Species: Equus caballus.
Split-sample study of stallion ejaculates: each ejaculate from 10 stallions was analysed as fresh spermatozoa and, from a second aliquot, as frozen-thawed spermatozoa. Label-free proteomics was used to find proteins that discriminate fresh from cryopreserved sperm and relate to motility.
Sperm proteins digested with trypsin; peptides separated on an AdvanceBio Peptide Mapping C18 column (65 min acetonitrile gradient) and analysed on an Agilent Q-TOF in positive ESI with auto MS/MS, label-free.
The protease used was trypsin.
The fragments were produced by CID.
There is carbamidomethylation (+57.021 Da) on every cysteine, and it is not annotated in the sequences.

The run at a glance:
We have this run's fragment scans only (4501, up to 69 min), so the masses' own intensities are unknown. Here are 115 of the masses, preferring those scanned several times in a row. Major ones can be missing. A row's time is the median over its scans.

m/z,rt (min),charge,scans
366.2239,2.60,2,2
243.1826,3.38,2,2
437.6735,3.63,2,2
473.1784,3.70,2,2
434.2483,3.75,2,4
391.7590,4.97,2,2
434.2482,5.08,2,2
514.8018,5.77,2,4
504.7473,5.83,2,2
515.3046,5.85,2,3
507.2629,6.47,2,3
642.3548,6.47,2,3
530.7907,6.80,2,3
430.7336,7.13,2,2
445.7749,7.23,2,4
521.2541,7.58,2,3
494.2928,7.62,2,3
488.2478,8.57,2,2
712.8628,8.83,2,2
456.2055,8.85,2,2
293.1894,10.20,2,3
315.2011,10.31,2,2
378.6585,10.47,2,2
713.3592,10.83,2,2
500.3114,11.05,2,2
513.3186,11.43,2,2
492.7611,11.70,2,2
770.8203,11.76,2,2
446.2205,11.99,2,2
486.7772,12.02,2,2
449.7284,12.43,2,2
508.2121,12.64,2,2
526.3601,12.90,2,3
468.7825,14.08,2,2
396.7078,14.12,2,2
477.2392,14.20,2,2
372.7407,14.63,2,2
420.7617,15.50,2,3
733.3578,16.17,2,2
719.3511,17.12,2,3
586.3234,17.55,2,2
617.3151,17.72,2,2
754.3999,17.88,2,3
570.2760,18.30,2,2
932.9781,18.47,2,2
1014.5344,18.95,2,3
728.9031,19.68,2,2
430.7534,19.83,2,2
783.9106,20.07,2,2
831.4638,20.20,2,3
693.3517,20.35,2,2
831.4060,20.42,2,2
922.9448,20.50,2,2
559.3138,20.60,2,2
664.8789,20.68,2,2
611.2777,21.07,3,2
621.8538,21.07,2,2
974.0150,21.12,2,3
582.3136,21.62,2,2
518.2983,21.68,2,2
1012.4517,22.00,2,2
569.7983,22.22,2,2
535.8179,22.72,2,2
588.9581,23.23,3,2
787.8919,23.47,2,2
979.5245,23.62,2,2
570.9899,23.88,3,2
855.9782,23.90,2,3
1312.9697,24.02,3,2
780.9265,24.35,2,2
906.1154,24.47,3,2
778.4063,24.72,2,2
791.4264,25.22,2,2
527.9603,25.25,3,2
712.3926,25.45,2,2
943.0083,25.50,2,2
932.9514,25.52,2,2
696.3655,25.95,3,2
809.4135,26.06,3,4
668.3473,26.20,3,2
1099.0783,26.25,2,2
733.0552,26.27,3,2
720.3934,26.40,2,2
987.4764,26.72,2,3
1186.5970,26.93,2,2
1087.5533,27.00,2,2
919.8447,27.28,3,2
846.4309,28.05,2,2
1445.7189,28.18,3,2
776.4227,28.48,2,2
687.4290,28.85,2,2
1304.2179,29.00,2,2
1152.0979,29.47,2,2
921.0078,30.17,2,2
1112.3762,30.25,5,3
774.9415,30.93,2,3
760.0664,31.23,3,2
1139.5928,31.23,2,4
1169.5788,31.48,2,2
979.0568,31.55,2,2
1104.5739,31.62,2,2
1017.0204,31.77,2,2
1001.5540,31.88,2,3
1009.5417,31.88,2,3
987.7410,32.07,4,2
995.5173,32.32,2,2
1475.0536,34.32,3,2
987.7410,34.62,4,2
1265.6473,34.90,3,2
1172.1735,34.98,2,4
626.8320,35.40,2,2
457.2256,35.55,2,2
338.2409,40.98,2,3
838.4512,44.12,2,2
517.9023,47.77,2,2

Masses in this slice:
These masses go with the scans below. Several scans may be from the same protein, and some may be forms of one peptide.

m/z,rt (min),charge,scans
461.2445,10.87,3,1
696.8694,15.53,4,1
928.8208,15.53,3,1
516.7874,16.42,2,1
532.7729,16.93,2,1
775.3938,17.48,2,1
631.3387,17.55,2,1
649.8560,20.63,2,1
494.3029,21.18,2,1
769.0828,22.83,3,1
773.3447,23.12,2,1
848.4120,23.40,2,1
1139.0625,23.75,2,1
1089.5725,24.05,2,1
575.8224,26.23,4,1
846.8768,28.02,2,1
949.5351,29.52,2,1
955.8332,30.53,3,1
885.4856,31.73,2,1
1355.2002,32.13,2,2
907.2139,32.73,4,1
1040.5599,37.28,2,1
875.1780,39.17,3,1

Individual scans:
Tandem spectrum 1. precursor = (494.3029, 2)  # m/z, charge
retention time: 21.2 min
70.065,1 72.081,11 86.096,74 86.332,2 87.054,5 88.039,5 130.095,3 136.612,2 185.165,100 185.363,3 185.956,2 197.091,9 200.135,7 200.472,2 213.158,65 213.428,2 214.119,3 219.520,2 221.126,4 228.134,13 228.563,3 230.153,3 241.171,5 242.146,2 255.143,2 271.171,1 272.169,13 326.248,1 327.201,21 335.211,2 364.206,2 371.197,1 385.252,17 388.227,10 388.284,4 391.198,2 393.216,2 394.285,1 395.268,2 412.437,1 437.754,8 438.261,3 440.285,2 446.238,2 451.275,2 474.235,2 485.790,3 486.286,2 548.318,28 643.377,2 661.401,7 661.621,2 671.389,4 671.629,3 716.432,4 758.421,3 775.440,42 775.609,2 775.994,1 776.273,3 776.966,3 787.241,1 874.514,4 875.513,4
Matches:
#1 LVNLYLPR (very high, 99%)
Protein: Serpin domain-containing protein (LOC100051301, F6WFZ5)
Identified fragments: a2 at 185.165, imm. L/I at 86.096, b2 at 213.158, y6 at 775.440, y4 at 548.318, b3 at 327.201, y3 at 385.252, y2 at 272.169, int(NL) at 228.134, imm. V at 72.081, y6++ at 388.227, y7++ at 437.754, y5 at 661.401, imm. N at 87.054, b6 at 716.432, y7 iso1 at 875.513, y7 at 874.514, y6-NH3 at 758.421, int(VN) at 214.119, precursor-NH3++ at 485.790, int(NLY) at 391.198, y2-NH3 at 255.143, b4 at 440.285, imm. P at 70.065

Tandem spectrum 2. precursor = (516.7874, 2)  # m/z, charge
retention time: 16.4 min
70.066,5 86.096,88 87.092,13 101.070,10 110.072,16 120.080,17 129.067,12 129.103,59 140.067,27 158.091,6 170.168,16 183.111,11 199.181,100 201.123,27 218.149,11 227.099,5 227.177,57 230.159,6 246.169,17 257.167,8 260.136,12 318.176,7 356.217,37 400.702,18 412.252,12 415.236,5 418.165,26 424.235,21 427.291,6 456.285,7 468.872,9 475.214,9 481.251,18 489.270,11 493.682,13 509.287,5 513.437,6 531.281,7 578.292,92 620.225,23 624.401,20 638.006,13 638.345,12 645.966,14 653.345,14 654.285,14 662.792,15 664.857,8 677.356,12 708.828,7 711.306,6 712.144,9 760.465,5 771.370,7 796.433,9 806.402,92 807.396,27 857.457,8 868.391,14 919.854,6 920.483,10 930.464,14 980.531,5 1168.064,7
Matches:
#1 ILEVPYNGK (high, 95%)
Protein: a variant or close relative of Serpin domain-containing protein (LOC100051301, F6WFZ5)
Identified fragments: a2 at 199.181, y5 at 578.292, y7 at 806.402, imm. L/I at 86.096, y1-H2O at 129.103, b2 at 227.177, b3 at 356.217, y6 at 677.356, y3 at 318.176, imm. P at 70.066

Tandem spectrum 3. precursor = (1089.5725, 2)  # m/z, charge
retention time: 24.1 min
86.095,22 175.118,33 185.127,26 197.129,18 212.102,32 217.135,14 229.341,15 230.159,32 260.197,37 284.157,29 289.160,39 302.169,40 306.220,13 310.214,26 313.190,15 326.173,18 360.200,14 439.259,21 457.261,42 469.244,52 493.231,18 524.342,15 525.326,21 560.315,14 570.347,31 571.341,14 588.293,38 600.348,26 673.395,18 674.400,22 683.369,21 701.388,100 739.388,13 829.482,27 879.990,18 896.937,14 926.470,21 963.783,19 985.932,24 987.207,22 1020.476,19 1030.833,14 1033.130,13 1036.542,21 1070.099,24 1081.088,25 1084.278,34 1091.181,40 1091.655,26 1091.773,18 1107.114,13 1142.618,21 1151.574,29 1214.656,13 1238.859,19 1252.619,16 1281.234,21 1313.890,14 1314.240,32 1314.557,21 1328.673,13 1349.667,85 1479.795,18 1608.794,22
Matches:
#1 LLTELMKPTDAYELSIANR (very high, 99%)
Protein: Serpin domain-containing protein (LOC100051301, F6WFZ5)
Identified fragments: b6 at 701.388, y12 at 1349.667, b4 at 457.261, y2 at 289.160, y1 at 175.118, b5 at 570.347, y10 at 1151.574, b7 at 829.482, b3-H2O at 310.214, y14 at 1608.794, imm. L/I at 86.095, b4-H2O at 439.259, b6-H2O at 683.369, y9 at 1036.542, b10 at 1142.618, y6 at 673.395, int(YELS) at 493.231, y11 at 1252.619, y3 at 360.200, y5 at 560.315, y13++ at 739.388

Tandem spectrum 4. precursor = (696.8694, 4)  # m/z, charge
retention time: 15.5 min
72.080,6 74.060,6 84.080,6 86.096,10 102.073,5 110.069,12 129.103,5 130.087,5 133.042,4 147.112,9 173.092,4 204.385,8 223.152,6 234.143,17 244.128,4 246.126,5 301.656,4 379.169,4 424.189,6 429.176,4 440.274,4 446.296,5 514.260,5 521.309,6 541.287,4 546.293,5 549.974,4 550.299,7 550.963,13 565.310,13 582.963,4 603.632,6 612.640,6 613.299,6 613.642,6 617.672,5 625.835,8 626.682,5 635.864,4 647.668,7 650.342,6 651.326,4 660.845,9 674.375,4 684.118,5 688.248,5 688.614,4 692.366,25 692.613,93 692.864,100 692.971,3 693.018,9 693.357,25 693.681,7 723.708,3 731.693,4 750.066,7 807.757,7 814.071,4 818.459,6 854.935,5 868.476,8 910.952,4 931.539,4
Matches:
#1 QGTHITVVSHSRPVGHCLEAATVLSK (high, 90%)
Protein: Pyruvate dehydrogenase E1 component subunit beta (PDHB, A0A9L0THY9)
Identified fragments: y13++ at 692.864, precursor-NH3++++ at 692.613, precursor-H2O++++ at 692.366, y2 at 234.143, b16+++ at 565.310, imm. H at 110.069, imm. L/I at 86.096, y1 at 147.112, y21+++ at 750.066, b4 at 424.189, y8 at 818.459, y1++ at 74.060, imm. K-NH3 at 84.080, y18+++ at 650.342, imm. V at 72.080, y1-NH3 at 130.087, y10++ at 546.293, y4 at 446.296, y1-H2O at 129.103, y9 at 931.539, int(AT) at 173.092, imm. C(cam) at 133.042, int(AAT) at 244.128

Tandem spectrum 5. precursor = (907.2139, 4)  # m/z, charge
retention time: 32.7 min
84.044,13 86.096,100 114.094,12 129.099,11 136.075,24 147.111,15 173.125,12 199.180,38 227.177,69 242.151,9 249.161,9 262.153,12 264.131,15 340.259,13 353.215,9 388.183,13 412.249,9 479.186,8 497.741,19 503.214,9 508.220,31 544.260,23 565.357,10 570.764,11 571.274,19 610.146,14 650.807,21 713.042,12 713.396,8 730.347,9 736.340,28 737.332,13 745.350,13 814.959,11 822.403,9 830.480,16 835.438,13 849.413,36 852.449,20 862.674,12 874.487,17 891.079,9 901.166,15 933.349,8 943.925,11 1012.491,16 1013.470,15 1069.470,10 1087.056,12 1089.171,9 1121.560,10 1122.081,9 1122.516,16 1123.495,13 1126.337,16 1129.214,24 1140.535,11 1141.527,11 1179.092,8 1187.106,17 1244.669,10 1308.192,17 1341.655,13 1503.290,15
Matches:
#1 LILSENFLSELHKDSFEGLLSLQYLDLSCNK (high, 90%)
Protein: LRRC37A/B like protein 1 C-terminal domain-containing protein (LOC100063851, A0A9L0T5T2)
Identified fragments: imm. L/I at 86.096, b2 at 227.177, a2 at 199.180, y7 at 849.413, y4 at 508.220, y6 at 736.340, imm. Y at 136.075, y8-H2O++ at 497.741, b21++ at 1187.106, y8 at 1012.491, y9-H2O at 1122.516, y1 at 147.111, b26++ at 1503.290, y9-NH3 at 1123.495, b3 at 340.259, imm. E-H2O at 84.044, b19++ at 1087.056, y9 at 1140.535, y9++ at 570.764, int(LQ) at 242.151, y28++++ at 822.403

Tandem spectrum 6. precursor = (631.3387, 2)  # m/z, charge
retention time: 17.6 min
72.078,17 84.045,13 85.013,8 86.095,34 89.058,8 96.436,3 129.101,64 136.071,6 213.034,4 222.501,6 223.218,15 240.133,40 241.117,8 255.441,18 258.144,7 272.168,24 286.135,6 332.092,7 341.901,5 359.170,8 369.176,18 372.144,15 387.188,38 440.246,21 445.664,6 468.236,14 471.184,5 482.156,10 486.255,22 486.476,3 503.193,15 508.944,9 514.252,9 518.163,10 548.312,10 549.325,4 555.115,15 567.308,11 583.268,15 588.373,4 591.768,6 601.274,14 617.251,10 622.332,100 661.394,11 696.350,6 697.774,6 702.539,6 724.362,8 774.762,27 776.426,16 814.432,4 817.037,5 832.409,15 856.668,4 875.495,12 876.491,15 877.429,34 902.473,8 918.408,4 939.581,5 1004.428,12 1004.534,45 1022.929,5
Matches:
#1 EKEVDLYLPR (very high, 99%)
Protein: a variant or close relative of Serpin domain-containing protein (LOC100051301, F6WFZ5)
Identified fragments: precursor-H2O++ at 622.332, y8 at 1004.534, b2-H2O at 240.133, b3 at 387.188, b7 at 877.429, imm. L/I at 86.095, y2 at 272.168, b4 at 486.255, b3-H2O at 369.176, y6 at 776.426, b5-H2O at 583.268, b5 at 601.274, b4-H2O at 468.236, imm. E-H2O at 84.045, y7 at 875.495, y5 at 661.394, y4 at 548.312, b2-NH3 at 241.117, b2 at 258.144, b6-H2O at 696.350

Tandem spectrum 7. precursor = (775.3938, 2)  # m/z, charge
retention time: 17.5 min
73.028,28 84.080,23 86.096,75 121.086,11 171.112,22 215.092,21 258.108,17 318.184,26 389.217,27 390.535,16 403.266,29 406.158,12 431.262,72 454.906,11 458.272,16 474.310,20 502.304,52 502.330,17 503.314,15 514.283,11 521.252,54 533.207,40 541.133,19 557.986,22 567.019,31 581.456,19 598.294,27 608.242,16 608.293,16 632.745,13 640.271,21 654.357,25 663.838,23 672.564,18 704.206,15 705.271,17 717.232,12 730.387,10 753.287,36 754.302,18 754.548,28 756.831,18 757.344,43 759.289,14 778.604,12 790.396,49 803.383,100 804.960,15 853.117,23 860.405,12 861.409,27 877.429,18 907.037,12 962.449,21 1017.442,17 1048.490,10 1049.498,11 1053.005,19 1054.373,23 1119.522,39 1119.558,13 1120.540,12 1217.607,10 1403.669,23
Matches:
#1 LGFIASTGPNASESAK (very high, 99%)
Protein: protein-glutamine gamma-glutamyltransferase (TGM3, F6YMM5)
Identified fragments: y8 at 803.383, imm. L/I at 86.096, b4 at 431.262, y5 at 521.252, b5 at 502.304, y12 at 1119.522, a4 at 403.266, int(GFIA) at 389.217, b3 at 318.184, imm. K-NH3 at 84.080, b15 at 1403.669, b2 at 171.112, y13-NH3++ at 608.293, y9 at 860.405, y11 iso1 at 1049.498, y11 at 1048.490

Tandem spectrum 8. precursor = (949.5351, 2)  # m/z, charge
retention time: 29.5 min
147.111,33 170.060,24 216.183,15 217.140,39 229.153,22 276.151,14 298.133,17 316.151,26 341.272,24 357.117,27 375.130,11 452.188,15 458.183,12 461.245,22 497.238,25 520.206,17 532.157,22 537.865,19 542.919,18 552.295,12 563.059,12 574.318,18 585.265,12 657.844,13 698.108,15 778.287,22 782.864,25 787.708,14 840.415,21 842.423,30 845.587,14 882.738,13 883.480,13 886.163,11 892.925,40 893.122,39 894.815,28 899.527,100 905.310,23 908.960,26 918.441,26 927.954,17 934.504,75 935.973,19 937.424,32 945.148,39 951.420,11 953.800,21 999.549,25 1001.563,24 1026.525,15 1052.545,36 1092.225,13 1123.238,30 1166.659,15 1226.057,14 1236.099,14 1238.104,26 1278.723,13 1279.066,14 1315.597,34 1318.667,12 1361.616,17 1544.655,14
Matches:
#1 DLSMILLLPNEVDGLKK (low, 60%)
#2 something else (low, 40%)
Protein: Serpin domain-containing protein (LOC100051301, F6WFZ5), if the peptide is right
Identified fragments: b8 at 899.527, y1 at 147.111, b3 at 316.151, y9 at 999.549

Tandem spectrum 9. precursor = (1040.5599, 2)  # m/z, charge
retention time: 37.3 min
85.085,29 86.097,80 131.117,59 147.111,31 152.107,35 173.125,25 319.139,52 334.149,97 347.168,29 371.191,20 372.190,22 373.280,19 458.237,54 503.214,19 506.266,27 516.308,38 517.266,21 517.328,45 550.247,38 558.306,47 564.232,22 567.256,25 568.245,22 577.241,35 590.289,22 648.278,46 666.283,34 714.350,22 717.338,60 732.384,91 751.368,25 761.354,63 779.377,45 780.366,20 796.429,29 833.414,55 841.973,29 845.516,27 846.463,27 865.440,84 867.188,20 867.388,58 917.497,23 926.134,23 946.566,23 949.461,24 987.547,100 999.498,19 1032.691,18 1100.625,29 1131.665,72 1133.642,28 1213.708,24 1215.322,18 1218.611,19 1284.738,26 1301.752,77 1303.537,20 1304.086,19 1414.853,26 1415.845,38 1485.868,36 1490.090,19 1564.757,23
Matches:
#1 GYTSWAIGLSVTDLVGSILK (high, 90%)
Protein: L-lactate dehydrogenase (LDHC, A0A5F5PIH4)
Identified fragments: imm. L/I at 86.097, y13 at 1301.752, y11 at 1131.665, b7-H2O at 761.354, int(SWAI) at 458.237, b6-H2O at 648.278, b7 at 779.377, y5 at 517.328, y14 iso1 at 1415.845, y15 at 1485.868, b5-H2O at 577.241, b6 at 666.283, y1 at 147.111, y14 at 1414.853, y13-NH3 at 1284.738, a7 at 751.368, b9 at 949.461, y3 at 373.280, b12-H2O at 1218.611

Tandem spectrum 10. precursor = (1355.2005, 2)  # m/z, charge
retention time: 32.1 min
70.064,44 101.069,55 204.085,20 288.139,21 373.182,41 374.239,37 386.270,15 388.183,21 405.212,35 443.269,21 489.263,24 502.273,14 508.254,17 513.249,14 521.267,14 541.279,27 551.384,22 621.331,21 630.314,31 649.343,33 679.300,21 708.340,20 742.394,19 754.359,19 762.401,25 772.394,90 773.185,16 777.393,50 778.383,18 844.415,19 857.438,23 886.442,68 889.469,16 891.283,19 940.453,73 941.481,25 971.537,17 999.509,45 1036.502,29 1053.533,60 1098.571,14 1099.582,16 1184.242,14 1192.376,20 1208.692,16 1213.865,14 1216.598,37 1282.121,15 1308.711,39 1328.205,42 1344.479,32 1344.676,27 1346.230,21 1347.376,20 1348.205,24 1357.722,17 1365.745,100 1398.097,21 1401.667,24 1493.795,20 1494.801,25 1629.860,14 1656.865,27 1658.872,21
Matches:
#1 FPQYLQYLYQGPIVLNPWDQVK (high, 95%)
Protein: Alpha-S2-casein (CSN1S2, P02663, Bos taurus), a common contaminant
Identified fragments: y12 at 1365.745, y6 at 772.394, b7 at 940.453, y7 at 886.442, b8 at 1053.533, imm. Q at 101.069, b6 at 777.393, y8 at 999.509, imm. P at 70.064, b3 at 373.182, y11 at 1308.711, y3 at 374.239, b9 at 1216.598, int(QYL) at 405.212, b5 at 649.343, b8-NH3 at 1036.502, b10 at 1344.676, y14 at 1656.865, y13 iso1 at 1494.801, b11 at 1401.667, y4 at 489.263, y13 at 1493.795, y9 iso1 at 1099.582, y9 at 1098.571

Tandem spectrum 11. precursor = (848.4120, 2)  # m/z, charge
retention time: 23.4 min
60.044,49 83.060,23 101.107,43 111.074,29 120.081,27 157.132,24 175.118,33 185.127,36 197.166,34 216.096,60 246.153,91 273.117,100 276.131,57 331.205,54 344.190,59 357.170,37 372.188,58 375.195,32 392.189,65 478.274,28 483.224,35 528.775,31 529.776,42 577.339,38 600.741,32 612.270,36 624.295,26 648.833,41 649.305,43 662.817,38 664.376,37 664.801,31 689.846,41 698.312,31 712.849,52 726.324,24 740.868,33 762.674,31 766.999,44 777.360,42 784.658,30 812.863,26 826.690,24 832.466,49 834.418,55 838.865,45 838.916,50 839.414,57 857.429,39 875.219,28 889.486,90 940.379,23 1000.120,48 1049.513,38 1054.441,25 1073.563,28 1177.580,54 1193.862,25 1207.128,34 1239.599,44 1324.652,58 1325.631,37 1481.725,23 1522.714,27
Matches:
#1 SQGVFQCGPASVFGVR (very high, 99%)
Protein: protein-glutamine gamma-glutamyltransferase (TGM3, F6YMM5)
Identified fragments: b3 at 273.117, y9 at 889.486, b2 at 216.096, a4 at 344.190, y12 at 1324.652, b4 at 372.188, precursor-H2O++ at 839.414, y3 at 331.205, y11 at 1177.580, a1 at 60.044, y8 at 832.466, y5 at 577.339, y12++ at 662.817, y10 at 1049.513, y6 at 664.376, y1 at 175.118, y14++ at 740.868, y4 at 478.274, imm. F at 120.081

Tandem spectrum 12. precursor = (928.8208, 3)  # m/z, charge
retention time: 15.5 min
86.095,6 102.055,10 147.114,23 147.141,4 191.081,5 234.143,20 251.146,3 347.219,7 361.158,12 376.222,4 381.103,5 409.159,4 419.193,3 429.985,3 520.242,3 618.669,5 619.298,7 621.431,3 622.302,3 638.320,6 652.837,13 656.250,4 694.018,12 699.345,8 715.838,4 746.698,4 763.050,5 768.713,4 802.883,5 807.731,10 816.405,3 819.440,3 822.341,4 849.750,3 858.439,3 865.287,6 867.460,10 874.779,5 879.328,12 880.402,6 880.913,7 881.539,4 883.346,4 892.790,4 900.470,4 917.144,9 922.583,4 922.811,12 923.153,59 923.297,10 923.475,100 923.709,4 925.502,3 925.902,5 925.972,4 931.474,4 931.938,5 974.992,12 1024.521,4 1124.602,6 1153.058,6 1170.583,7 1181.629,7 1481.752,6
Matches:
#1 QGTHITVVSHSRPVGHCLEAATVLSK (high, 90%)
Protein: Pyruvate dehydrogenase E1 component subunit beta (PDHB, A0A9L0THY9)
Identified fragments: b9 at 923.475, precursor-NH3+++ at 923.153, y1 at 147.114, y2 at 234.143, precursor-H2O+++ at 922.811, y18++ at 974.992, imm. E at 102.055, y3 at 347.219, imm. L/I at 86.095, b6 at 638.320, y14 at 1481.752, y21++ at 1124.602, y17++ at 931.474, y19++ at 1024.521, y15++ at 819.440, b5-NH3 at 520.242

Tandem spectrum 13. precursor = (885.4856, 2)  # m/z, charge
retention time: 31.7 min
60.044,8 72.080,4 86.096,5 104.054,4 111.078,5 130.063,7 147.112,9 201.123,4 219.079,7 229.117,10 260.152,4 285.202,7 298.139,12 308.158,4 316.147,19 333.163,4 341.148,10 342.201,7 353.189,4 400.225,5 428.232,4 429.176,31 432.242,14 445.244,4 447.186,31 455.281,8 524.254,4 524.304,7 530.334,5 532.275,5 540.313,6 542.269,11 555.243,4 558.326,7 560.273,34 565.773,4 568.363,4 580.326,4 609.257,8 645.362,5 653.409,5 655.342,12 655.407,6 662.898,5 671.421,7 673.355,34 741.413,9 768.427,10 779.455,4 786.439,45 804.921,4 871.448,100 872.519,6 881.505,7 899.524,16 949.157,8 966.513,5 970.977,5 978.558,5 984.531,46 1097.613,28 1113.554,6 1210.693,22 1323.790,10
Matches:
#1 DLSMILLLPNEVDGLK (very high, 99%)
Protein: Serpin domain-containing protein (LOC100051301, F6WFZ5)
Identified fragments: y8 at 871.448, y9 at 984.531, b7 at 786.439, b5 at 560.273, b6 at 673.355, b4-H2O at 429.176, b4 at 447.186, y10 at 1097.613, y11 at 1210.693, b3 at 316.147, b8 at 899.524, y4 at 432.242, b6-H2O at 655.342, b3-H2O at 298.139, b2 at 229.117, y12 at 1323.790, b7-H2O at 768.427, y1 at 147.112, imm. S at 60.044, int(SM) at 219.079, b8-H2O at 881.505, a5 at 532.275, y9-H2O at 966.513, b9-H2O at 978.558, imm. L/I at 86.096, a6 at 645.362, int(LSMI) at 445.244, a2 at 201.123, imm. M at 104.054, imm. V at 72.080

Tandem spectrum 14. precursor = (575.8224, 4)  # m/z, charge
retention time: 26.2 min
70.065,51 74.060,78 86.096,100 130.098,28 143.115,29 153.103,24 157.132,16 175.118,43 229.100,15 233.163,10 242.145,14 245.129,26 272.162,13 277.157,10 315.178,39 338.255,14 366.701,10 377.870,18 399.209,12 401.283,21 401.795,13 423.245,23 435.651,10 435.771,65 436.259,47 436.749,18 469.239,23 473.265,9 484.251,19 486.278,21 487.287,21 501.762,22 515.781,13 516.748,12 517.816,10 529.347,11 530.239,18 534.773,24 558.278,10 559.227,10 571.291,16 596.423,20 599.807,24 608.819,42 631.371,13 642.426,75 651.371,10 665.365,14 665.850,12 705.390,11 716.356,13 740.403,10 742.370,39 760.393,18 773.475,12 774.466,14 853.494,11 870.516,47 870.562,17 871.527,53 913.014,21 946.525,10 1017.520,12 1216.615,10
Matches:
#1 LAHHLGMIAGGTGITPMLQLIR (high, 90%)
Protein: NADH-cytochrome b5 reductase (CYB5R2, A0A9L0TM57)
Identified fragments: imm. L/I at 86.096, imm. T at 74.060, y5 at 642.426, y7++ at 435.771, imm. P at 70.065, y7 at 870.516, y1 at 175.118, b13++ at 608.819, b6++ at 315.178, b7-H2O at 742.370, int(MI) at 245.129, b13-H2O++ at 599.807, y18-NH3++ at 913.014, y3 at 401.283, b7 at 760.393, b12-H2O++ at 571.291, a2 at 157.132, int(PM) at 229.100, b14++ at 665.365, int(TGI) at 272.162, y6 at 773.475, y4 at 529.347, y14-H2O++ at 705.390, y7-NH3 at 853.494, b13 at 1216.615

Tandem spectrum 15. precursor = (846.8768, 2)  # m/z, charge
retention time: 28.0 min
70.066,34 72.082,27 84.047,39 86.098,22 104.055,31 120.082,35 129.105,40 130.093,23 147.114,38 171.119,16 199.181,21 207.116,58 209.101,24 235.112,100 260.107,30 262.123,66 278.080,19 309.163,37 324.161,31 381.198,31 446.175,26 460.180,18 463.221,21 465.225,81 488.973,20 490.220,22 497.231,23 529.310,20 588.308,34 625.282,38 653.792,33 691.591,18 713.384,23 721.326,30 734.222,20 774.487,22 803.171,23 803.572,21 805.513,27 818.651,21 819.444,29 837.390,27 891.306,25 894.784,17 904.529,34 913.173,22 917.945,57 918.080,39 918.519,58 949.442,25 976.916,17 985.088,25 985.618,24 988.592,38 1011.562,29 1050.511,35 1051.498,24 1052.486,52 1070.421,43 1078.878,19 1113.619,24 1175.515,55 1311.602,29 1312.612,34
Matches:
#1 SFFNFTDLEDMQAK (high, 90%)
Protein: a variant or close relative of Serpin domain-containing protein (LOC100051301, F6WFZ5)
Identified fragments: b2 at 235.112, a2 at 207.116, b5-H2O at 625.282, y1 at 147.114, imm. F at 120.082, y11 iso1 at 1312.612, imm. M at 104.055, y6 at 721.326, y11 at 1311.602, y8 at 949.442, imm. L/I at 86.098

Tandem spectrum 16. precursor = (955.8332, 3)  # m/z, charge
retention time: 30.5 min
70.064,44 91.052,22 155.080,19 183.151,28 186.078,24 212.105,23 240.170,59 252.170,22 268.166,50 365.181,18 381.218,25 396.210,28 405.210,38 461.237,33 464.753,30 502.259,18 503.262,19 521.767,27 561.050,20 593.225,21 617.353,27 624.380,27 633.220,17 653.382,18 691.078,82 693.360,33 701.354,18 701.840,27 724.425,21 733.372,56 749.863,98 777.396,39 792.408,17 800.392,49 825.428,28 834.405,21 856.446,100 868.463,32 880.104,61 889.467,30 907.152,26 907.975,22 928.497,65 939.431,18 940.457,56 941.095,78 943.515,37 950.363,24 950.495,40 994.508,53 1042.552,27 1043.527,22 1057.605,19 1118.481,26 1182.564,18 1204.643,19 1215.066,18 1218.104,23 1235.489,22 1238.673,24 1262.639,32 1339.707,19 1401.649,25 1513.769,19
Compared with scan 10, the neutral mass is about 156.09 Da heavier. Shared peaks include that scan's b6 and b7. Shifted by that mass: scan 10's y6 to 928.497 (y7 here), y7 to 1042.552 (y8 here).
Matches:
#1 FPQYLQYLYQGPIVLNPWDQVKR (low, 60%)
#2 something else (low, 40%)
Protein: Alpha-S2-casein (CSN1S2, P02663, Bos taurus), a common contaminant, if the peptide is right
Identified fragments: y7 at 928.497, b7 at 940.457, imm. P at 70.064, b6 at 777.396, y7++ at 464.753, y8 at 1042.552, y8++ at 521.767, y20-NH3++ at 1238.673

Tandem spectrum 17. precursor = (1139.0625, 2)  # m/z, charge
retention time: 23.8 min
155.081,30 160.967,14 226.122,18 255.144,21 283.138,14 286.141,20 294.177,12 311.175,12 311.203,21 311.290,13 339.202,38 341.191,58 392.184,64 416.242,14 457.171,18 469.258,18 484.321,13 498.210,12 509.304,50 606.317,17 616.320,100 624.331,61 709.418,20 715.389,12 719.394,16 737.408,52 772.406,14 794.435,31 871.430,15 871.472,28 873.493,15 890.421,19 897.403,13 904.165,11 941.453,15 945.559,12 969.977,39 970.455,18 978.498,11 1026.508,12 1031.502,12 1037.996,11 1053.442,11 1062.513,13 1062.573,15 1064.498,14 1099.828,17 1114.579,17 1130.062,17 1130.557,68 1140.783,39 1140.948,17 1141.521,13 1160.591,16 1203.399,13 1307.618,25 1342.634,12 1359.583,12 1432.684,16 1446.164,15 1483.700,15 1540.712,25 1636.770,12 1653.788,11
Matches:
#1 GPAIGIDLGTTYSCVGVFQHGK (very high, 99%)
Protein: Heat shock-related 70 kDa protein 2 (HSPA2, A0A3Q2HZW1)
Identified fragments: y5 at 616.320, precursor-NH3++ at 1130.557, b7 at 624.331, y3 at 341.191, b8 at 737.408, b6 at 509.304, y18++ at 969.977, b4 at 339.202, b9 at 794.435, b2 at 155.081, y8 at 871.472, y14 at 1540.712, a8 at 709.418, y4 at 469.258, b3 at 226.122, b7-H2O at 606.317, precursor-H2O++ at 1130.062, b8-H2O at 719.394, y13 at 1483.700, y17++ at 941.453, y7 at 772.406, y19++ at 1026.508, y15-NH3 at 1636.770, y6 at 715.389, y9 at 1031.502, y15 at 1653.788

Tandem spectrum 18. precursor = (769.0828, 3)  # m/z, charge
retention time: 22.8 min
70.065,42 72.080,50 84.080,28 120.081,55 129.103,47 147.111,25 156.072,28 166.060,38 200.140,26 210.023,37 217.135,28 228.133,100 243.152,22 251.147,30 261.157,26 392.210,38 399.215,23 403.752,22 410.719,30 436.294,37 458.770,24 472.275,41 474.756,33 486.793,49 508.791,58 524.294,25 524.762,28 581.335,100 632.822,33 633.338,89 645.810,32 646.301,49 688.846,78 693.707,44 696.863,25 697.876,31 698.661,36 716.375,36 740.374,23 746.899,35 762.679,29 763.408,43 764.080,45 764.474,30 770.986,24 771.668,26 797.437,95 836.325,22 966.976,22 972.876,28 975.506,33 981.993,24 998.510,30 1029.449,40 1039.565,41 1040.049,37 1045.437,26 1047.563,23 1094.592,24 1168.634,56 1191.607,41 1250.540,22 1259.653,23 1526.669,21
Matches:
#1 VQKPVHVQMLFSNPLDEPVK (very high, 99%)
Protein: protein-glutamine gamma-glutamyltransferase (TGM3, F6YMM5)
Identified fragments: b2 at 228.133, y7 at 797.437, imm. F at 120.081, imm. V at 72.080, y1-H2O at 129.103, precursor-NH3+++ at 763.408, imm. P at 70.065, y4 at 472.275, y18++ at 1039.565, y17++ at 975.506, b12++ at 697.876, y9 at 998.510, imm. K-NH3 at 84.080, a2 at 200.140, b9++ at 524.294, y1 at 147.111, b8++ at 458.770, y19-H2O++ at 1094.592, b17++ at 981.993, b9 at 1047.563, y7++ at 399.215, y17-NH3++ at 966.976

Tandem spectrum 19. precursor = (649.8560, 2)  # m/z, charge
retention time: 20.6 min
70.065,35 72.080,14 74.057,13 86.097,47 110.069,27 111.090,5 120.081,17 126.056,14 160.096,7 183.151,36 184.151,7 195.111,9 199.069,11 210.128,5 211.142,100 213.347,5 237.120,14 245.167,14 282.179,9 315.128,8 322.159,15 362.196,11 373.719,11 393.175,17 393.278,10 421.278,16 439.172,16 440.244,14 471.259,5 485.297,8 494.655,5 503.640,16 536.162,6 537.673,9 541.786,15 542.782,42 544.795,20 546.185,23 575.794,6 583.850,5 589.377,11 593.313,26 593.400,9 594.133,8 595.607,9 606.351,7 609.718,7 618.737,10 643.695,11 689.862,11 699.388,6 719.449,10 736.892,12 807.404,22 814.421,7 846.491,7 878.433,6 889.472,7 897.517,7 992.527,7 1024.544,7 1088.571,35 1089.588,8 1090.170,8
Matches:
#1 LPPLANLSMSQK (very high, 99%)
Protein: NADH-ubiquinone oxidoreductase chain 5 (MT-ND5, P48656)
Identified fragments: b2 at 211.142, imm. L/I at 86.097, a2 at 183.151, imm. P at 70.065, y10 at 1088.571, y11++ at 593.313, y7 at 807.404, y10++ at 544.795, b4 at 421.278, y3 at 362.196, b7 at 719.449, int(PLA) at 282.179, int(PP) at 195.111, b6 at 606.351, b10 at 1024.544, y8 at 878.433

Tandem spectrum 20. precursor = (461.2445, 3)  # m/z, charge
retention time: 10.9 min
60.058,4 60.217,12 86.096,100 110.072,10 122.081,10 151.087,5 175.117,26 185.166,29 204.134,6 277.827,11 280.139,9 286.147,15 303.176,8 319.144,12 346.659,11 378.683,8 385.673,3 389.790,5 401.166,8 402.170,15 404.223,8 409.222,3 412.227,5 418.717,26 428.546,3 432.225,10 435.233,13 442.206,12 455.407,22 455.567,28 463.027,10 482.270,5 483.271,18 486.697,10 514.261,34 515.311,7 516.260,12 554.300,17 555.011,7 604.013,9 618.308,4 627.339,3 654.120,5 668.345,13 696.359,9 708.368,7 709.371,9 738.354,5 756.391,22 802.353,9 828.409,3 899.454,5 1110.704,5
Matches:
#1 REDLLSNAAHAGK (very high, 99%)
Protein: 4-aminobutyrate aminotransferase, mitochondrial (ABAT, A0A5F5PIM6)
Identified fragments: imm. L/I at 86.096, b4 at 514.261, precursor-NH3+++ at 455.567, y5 at 483.271, y6 at 554.300, b2 at 286.147, y7 at 668.345, imm. H at 110.072, int(AAH) at 280.139, b6-H2O at 696.359, y2 at 204.134, y10-H2O++ at 482.270, y4 at 412.227, y8-NH3 at 738.354, b8 at 899.454, b12++ at 618.308, b5 at 627.339, b7 at 828.409

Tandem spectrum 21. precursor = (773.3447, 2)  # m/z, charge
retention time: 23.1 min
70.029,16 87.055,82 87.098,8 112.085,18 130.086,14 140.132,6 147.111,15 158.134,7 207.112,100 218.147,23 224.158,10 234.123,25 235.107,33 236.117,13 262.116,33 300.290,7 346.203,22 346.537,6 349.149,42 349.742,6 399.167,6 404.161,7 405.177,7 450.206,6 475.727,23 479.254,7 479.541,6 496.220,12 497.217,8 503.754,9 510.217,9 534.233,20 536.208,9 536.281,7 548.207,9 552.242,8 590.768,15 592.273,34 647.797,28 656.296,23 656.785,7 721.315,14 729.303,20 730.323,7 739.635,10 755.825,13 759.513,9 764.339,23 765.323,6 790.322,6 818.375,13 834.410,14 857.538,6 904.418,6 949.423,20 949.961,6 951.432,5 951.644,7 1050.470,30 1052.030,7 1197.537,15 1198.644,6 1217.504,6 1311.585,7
Matches:
#1 SFNFTDLEDMQAK (very high, 99%)
Protein: Serpin domain-containing protein (LOC100051301, F6WFZ5)
Identified fragments: a2 at 207.112, imm. N at 87.055, b3 at 349.149, y5 at 592.273, b2 at 235.107, int(FN) at 262.116, y9 at 1050.470, int(FN-CO) at 234.123, y11++ at 656.296, precursor-H2O++ at 764.339, y2 at 218.147, y3 at 346.203, y8 at 949.423, y1 at 147.111, y10-NH3++ at 590.768, y10 at 1197.537, y6 at 721.315, y7 at 834.410, y1-NH3 at 130.086, b4 at 496.220, y11 at 1311.585

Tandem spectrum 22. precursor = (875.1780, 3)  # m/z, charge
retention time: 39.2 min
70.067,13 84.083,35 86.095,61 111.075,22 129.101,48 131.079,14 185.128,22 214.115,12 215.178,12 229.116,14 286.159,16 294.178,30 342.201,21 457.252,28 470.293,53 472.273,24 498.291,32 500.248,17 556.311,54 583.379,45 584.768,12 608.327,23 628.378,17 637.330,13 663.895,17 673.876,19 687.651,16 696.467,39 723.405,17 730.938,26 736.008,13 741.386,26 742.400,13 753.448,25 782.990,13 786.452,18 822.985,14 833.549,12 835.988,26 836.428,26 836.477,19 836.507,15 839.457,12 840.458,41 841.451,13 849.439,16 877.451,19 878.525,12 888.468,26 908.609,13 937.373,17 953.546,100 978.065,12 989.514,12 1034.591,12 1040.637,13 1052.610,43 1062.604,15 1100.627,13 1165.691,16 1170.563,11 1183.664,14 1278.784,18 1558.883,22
Matches:
#1 IKDLLPYGSLSSAILVLVNAVYFK (high, 90%)
Protein: Serpin domain-containing protein (LOC100051301, F6WFZ5)
Identified fragments: y8 at 953.546, imm. L/I at 86.095, y4 at 556.311, b4 at 470.293, y1-H2O at 129.101, b5 at 583.379, y9 at 1052.610, y7 at 840.458, y2 at 294.178, y3 at 457.252, b16++ at 835.988, y6 at 741.386, y14-H2O++ at 753.448, int(AI) at 185.128, int(DLL) at 342.201, y11 at 1278.784, b15++ at 786.452, y10 at 1165.691, int(DL) at 229.116, b10 at 1100.627, imm. P at 70.067, b20++ at 1034.591

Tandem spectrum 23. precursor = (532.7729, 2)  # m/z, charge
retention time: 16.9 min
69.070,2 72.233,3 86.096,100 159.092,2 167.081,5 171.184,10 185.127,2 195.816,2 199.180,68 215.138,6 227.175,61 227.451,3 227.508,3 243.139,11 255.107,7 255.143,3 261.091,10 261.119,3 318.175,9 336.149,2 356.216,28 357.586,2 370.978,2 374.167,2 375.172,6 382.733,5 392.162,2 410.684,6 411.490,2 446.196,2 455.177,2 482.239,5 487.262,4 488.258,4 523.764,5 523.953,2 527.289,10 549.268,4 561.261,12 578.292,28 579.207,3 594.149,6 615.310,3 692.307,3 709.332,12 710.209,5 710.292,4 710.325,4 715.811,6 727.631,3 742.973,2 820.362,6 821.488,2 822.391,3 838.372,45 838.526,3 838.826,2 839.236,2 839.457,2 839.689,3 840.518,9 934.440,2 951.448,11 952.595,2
Matches:
#1 ILEMPYNGK (very high, 99%)
Protein: Serpin domain-containing protein (LOC100051301, F6WFZ5)
Identified fragments: imm. L/I at 86.096, a2 at 199.180, b2 at 227.175, y7 at 838.372, y5 at 578.292, b3 at 356.216, y6 at 709.332, y5-NH3 at 561.261, y8 at 951.448, int(EM) at 261.091, y3 at 318.175, y7-H2O++ at 410.684, y7-H2O at 820.362, precursor-H2O++ at 523.764, b4 at 487.262, y6-NH3 at 692.307, int(MPY) at 392.162

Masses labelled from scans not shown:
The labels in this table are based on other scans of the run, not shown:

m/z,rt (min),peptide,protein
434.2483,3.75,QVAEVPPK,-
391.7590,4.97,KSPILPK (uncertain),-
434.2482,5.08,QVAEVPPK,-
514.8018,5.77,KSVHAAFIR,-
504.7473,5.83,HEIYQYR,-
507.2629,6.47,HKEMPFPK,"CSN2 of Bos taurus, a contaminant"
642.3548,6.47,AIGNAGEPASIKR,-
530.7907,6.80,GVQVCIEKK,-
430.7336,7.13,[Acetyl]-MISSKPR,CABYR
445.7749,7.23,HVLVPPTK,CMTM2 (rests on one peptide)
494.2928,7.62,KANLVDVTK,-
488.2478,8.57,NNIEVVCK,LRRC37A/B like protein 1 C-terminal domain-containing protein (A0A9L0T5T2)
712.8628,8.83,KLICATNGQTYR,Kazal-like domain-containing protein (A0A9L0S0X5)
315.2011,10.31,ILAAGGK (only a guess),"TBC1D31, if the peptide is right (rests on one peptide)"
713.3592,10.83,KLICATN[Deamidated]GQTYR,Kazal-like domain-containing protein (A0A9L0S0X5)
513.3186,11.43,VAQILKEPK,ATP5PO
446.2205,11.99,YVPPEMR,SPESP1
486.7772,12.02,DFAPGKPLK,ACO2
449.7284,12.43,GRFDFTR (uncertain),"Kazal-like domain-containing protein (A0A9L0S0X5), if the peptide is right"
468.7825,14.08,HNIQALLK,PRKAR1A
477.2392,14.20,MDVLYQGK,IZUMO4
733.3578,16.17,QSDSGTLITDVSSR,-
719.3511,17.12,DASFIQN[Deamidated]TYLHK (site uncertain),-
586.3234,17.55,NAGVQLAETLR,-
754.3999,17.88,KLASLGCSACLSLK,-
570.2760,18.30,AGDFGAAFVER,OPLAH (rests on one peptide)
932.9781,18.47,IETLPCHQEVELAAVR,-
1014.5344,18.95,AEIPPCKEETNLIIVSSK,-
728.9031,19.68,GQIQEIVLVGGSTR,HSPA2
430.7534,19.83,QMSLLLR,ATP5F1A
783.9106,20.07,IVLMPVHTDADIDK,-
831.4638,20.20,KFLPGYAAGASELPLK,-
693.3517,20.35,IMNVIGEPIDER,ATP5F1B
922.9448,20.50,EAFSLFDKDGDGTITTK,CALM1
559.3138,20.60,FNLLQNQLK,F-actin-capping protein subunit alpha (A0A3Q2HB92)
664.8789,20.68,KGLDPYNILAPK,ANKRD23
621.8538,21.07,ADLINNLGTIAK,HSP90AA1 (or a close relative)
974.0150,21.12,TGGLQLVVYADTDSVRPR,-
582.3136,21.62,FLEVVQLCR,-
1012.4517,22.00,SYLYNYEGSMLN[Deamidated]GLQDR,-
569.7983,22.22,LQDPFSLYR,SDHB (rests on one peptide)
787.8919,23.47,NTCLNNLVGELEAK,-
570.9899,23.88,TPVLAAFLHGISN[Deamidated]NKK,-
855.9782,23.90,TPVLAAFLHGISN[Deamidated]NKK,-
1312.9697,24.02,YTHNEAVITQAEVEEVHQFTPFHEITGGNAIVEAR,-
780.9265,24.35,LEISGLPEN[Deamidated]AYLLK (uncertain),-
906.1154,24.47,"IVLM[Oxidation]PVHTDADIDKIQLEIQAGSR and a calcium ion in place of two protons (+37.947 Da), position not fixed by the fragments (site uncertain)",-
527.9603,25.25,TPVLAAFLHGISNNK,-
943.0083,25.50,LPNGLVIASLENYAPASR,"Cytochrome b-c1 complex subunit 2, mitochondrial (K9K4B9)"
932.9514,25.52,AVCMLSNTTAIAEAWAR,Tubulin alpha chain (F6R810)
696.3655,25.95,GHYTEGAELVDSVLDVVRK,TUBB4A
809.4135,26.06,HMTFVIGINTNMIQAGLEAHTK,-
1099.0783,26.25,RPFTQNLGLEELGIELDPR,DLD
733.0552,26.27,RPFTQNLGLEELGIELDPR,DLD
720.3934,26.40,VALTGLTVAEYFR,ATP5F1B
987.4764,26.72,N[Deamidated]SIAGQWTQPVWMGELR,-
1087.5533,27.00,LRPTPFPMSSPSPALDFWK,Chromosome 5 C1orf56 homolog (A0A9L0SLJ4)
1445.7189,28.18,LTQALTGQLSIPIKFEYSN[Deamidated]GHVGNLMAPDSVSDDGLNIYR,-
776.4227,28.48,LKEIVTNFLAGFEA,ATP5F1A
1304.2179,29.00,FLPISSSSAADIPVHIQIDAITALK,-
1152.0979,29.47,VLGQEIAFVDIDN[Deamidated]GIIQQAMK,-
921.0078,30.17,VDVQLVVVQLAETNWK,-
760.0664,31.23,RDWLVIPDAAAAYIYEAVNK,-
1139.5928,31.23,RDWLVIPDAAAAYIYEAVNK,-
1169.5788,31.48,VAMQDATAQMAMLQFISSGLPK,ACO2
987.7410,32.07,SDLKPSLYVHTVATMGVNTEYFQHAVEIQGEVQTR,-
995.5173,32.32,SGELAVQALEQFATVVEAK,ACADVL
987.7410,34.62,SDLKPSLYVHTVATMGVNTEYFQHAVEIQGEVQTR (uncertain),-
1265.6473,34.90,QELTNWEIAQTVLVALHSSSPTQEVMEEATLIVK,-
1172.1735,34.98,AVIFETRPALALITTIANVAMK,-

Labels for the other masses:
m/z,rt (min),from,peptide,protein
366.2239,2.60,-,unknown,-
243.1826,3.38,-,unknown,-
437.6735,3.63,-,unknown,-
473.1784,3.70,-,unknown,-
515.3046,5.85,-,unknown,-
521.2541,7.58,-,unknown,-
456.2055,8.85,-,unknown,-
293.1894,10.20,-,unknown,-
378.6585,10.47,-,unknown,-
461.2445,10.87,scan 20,REDLLSNAAHAGK,ABAT
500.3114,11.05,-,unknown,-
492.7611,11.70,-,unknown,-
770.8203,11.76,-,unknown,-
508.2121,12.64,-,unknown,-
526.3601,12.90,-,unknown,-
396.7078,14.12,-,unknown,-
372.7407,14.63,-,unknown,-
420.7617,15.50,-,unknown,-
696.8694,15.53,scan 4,QGTHITVVSHSRPVGHCLEAATVLSK,PDHB
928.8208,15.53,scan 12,QGTHITVVSHSRPVGHCLEAATVLSK,PDHB
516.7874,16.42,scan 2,ILEVPYNGK,a variant or close relative of Serpin domain-containing protein (F6WFZ5)
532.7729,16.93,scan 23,ILEMPYNGK,Serpin domain-containing protein (F6WFZ5)
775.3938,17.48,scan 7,LGFIASTGPNASESAK,TGM3
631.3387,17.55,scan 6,EKEVDLYLPR,a variant or close relative of Serpin domain-containing protein (F6WFZ5)
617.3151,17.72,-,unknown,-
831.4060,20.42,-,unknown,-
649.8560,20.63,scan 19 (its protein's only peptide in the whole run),LPPLANLSMSQK,MT-ND5 (rests on one peptide)
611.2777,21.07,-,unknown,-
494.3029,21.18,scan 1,LVNLYLPR,Serpin domain-containing protein (F6WFZ5)
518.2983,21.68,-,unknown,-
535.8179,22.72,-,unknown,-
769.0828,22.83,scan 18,VQKPVHVQMLFSNPLDEPVK,TGM3
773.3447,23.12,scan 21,SFNFTDLEDMQAK,Serpin domain-containing protein (F6WFZ5)
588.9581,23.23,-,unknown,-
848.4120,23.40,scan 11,SQGVFQCGPASVFGVR,TGM3
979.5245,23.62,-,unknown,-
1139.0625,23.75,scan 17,GPAIGIDLGTTYSCVGVFQHGK,HSPA2
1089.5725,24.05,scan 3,LLTELMKPTDAYELSIANR,Serpin domain-containing protein (F6WFZ5)
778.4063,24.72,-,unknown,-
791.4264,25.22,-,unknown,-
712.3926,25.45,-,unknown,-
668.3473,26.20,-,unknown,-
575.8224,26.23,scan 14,LAHHLGMIAGGTGITPMLQLIR,CYB5R2
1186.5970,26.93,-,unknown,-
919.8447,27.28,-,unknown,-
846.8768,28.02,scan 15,SFFNFTDLEDMQAK,a variant or close relative of Serpin domain-containing protein (F6WFZ5)
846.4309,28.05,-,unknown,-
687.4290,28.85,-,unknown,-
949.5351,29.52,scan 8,DLSMILLLPNEVDGLKK (uncertain),"Serpin domain-containing protein (F6WFZ5), if the peptide is right"
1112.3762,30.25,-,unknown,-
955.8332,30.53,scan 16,FPQYLQYLYQGPIVLNPWDQVKR (uncertain),"CSN1S2 of Bos taurus, a contaminant, if the peptide is right"
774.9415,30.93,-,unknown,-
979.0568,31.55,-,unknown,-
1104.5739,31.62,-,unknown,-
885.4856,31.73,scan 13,DLSMILLLPNEVDGLK,Serpin domain-containing protein (F6WFZ5)
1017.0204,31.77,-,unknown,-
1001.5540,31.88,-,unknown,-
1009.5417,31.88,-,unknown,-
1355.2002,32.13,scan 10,FPQYLQYLYQGPIVLNPWDQVK,"CSN1S2 of Bos taurus, a contaminant"
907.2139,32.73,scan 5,LILSENFLSELHKDSFEGLLSLQYLDLSCNK,LRRC37A/B like protein 1 C-terminal domain-containing protein (A0A9L0T5T2)
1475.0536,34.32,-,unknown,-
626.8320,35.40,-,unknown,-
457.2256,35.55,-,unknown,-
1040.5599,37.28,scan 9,GYTSWAIGLSVTDLVGSILK,LDHC
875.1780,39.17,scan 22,IKDLLPYGSLSSAILVLVNAVYFK,Serpin domain-containing protein (F6WFZ5)
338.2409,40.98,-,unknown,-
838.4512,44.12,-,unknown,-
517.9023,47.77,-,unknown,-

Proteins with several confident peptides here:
- Scans 1, 2, 3, 6, 13, 15, 21, 22 and 23: 9 peptides of Serpin domain-containing protein (LOC100051301, F6WFZ5) or of its close relatives. Scan 8 may belong here too.
- Scans 7, 11 and 18: 3 peptides of protein-glutamine gamma-glutamyltransferase (TGM3, F6YMM5). These scans cover residues 54-69, 362-377 and 608-627 of its 694 residues.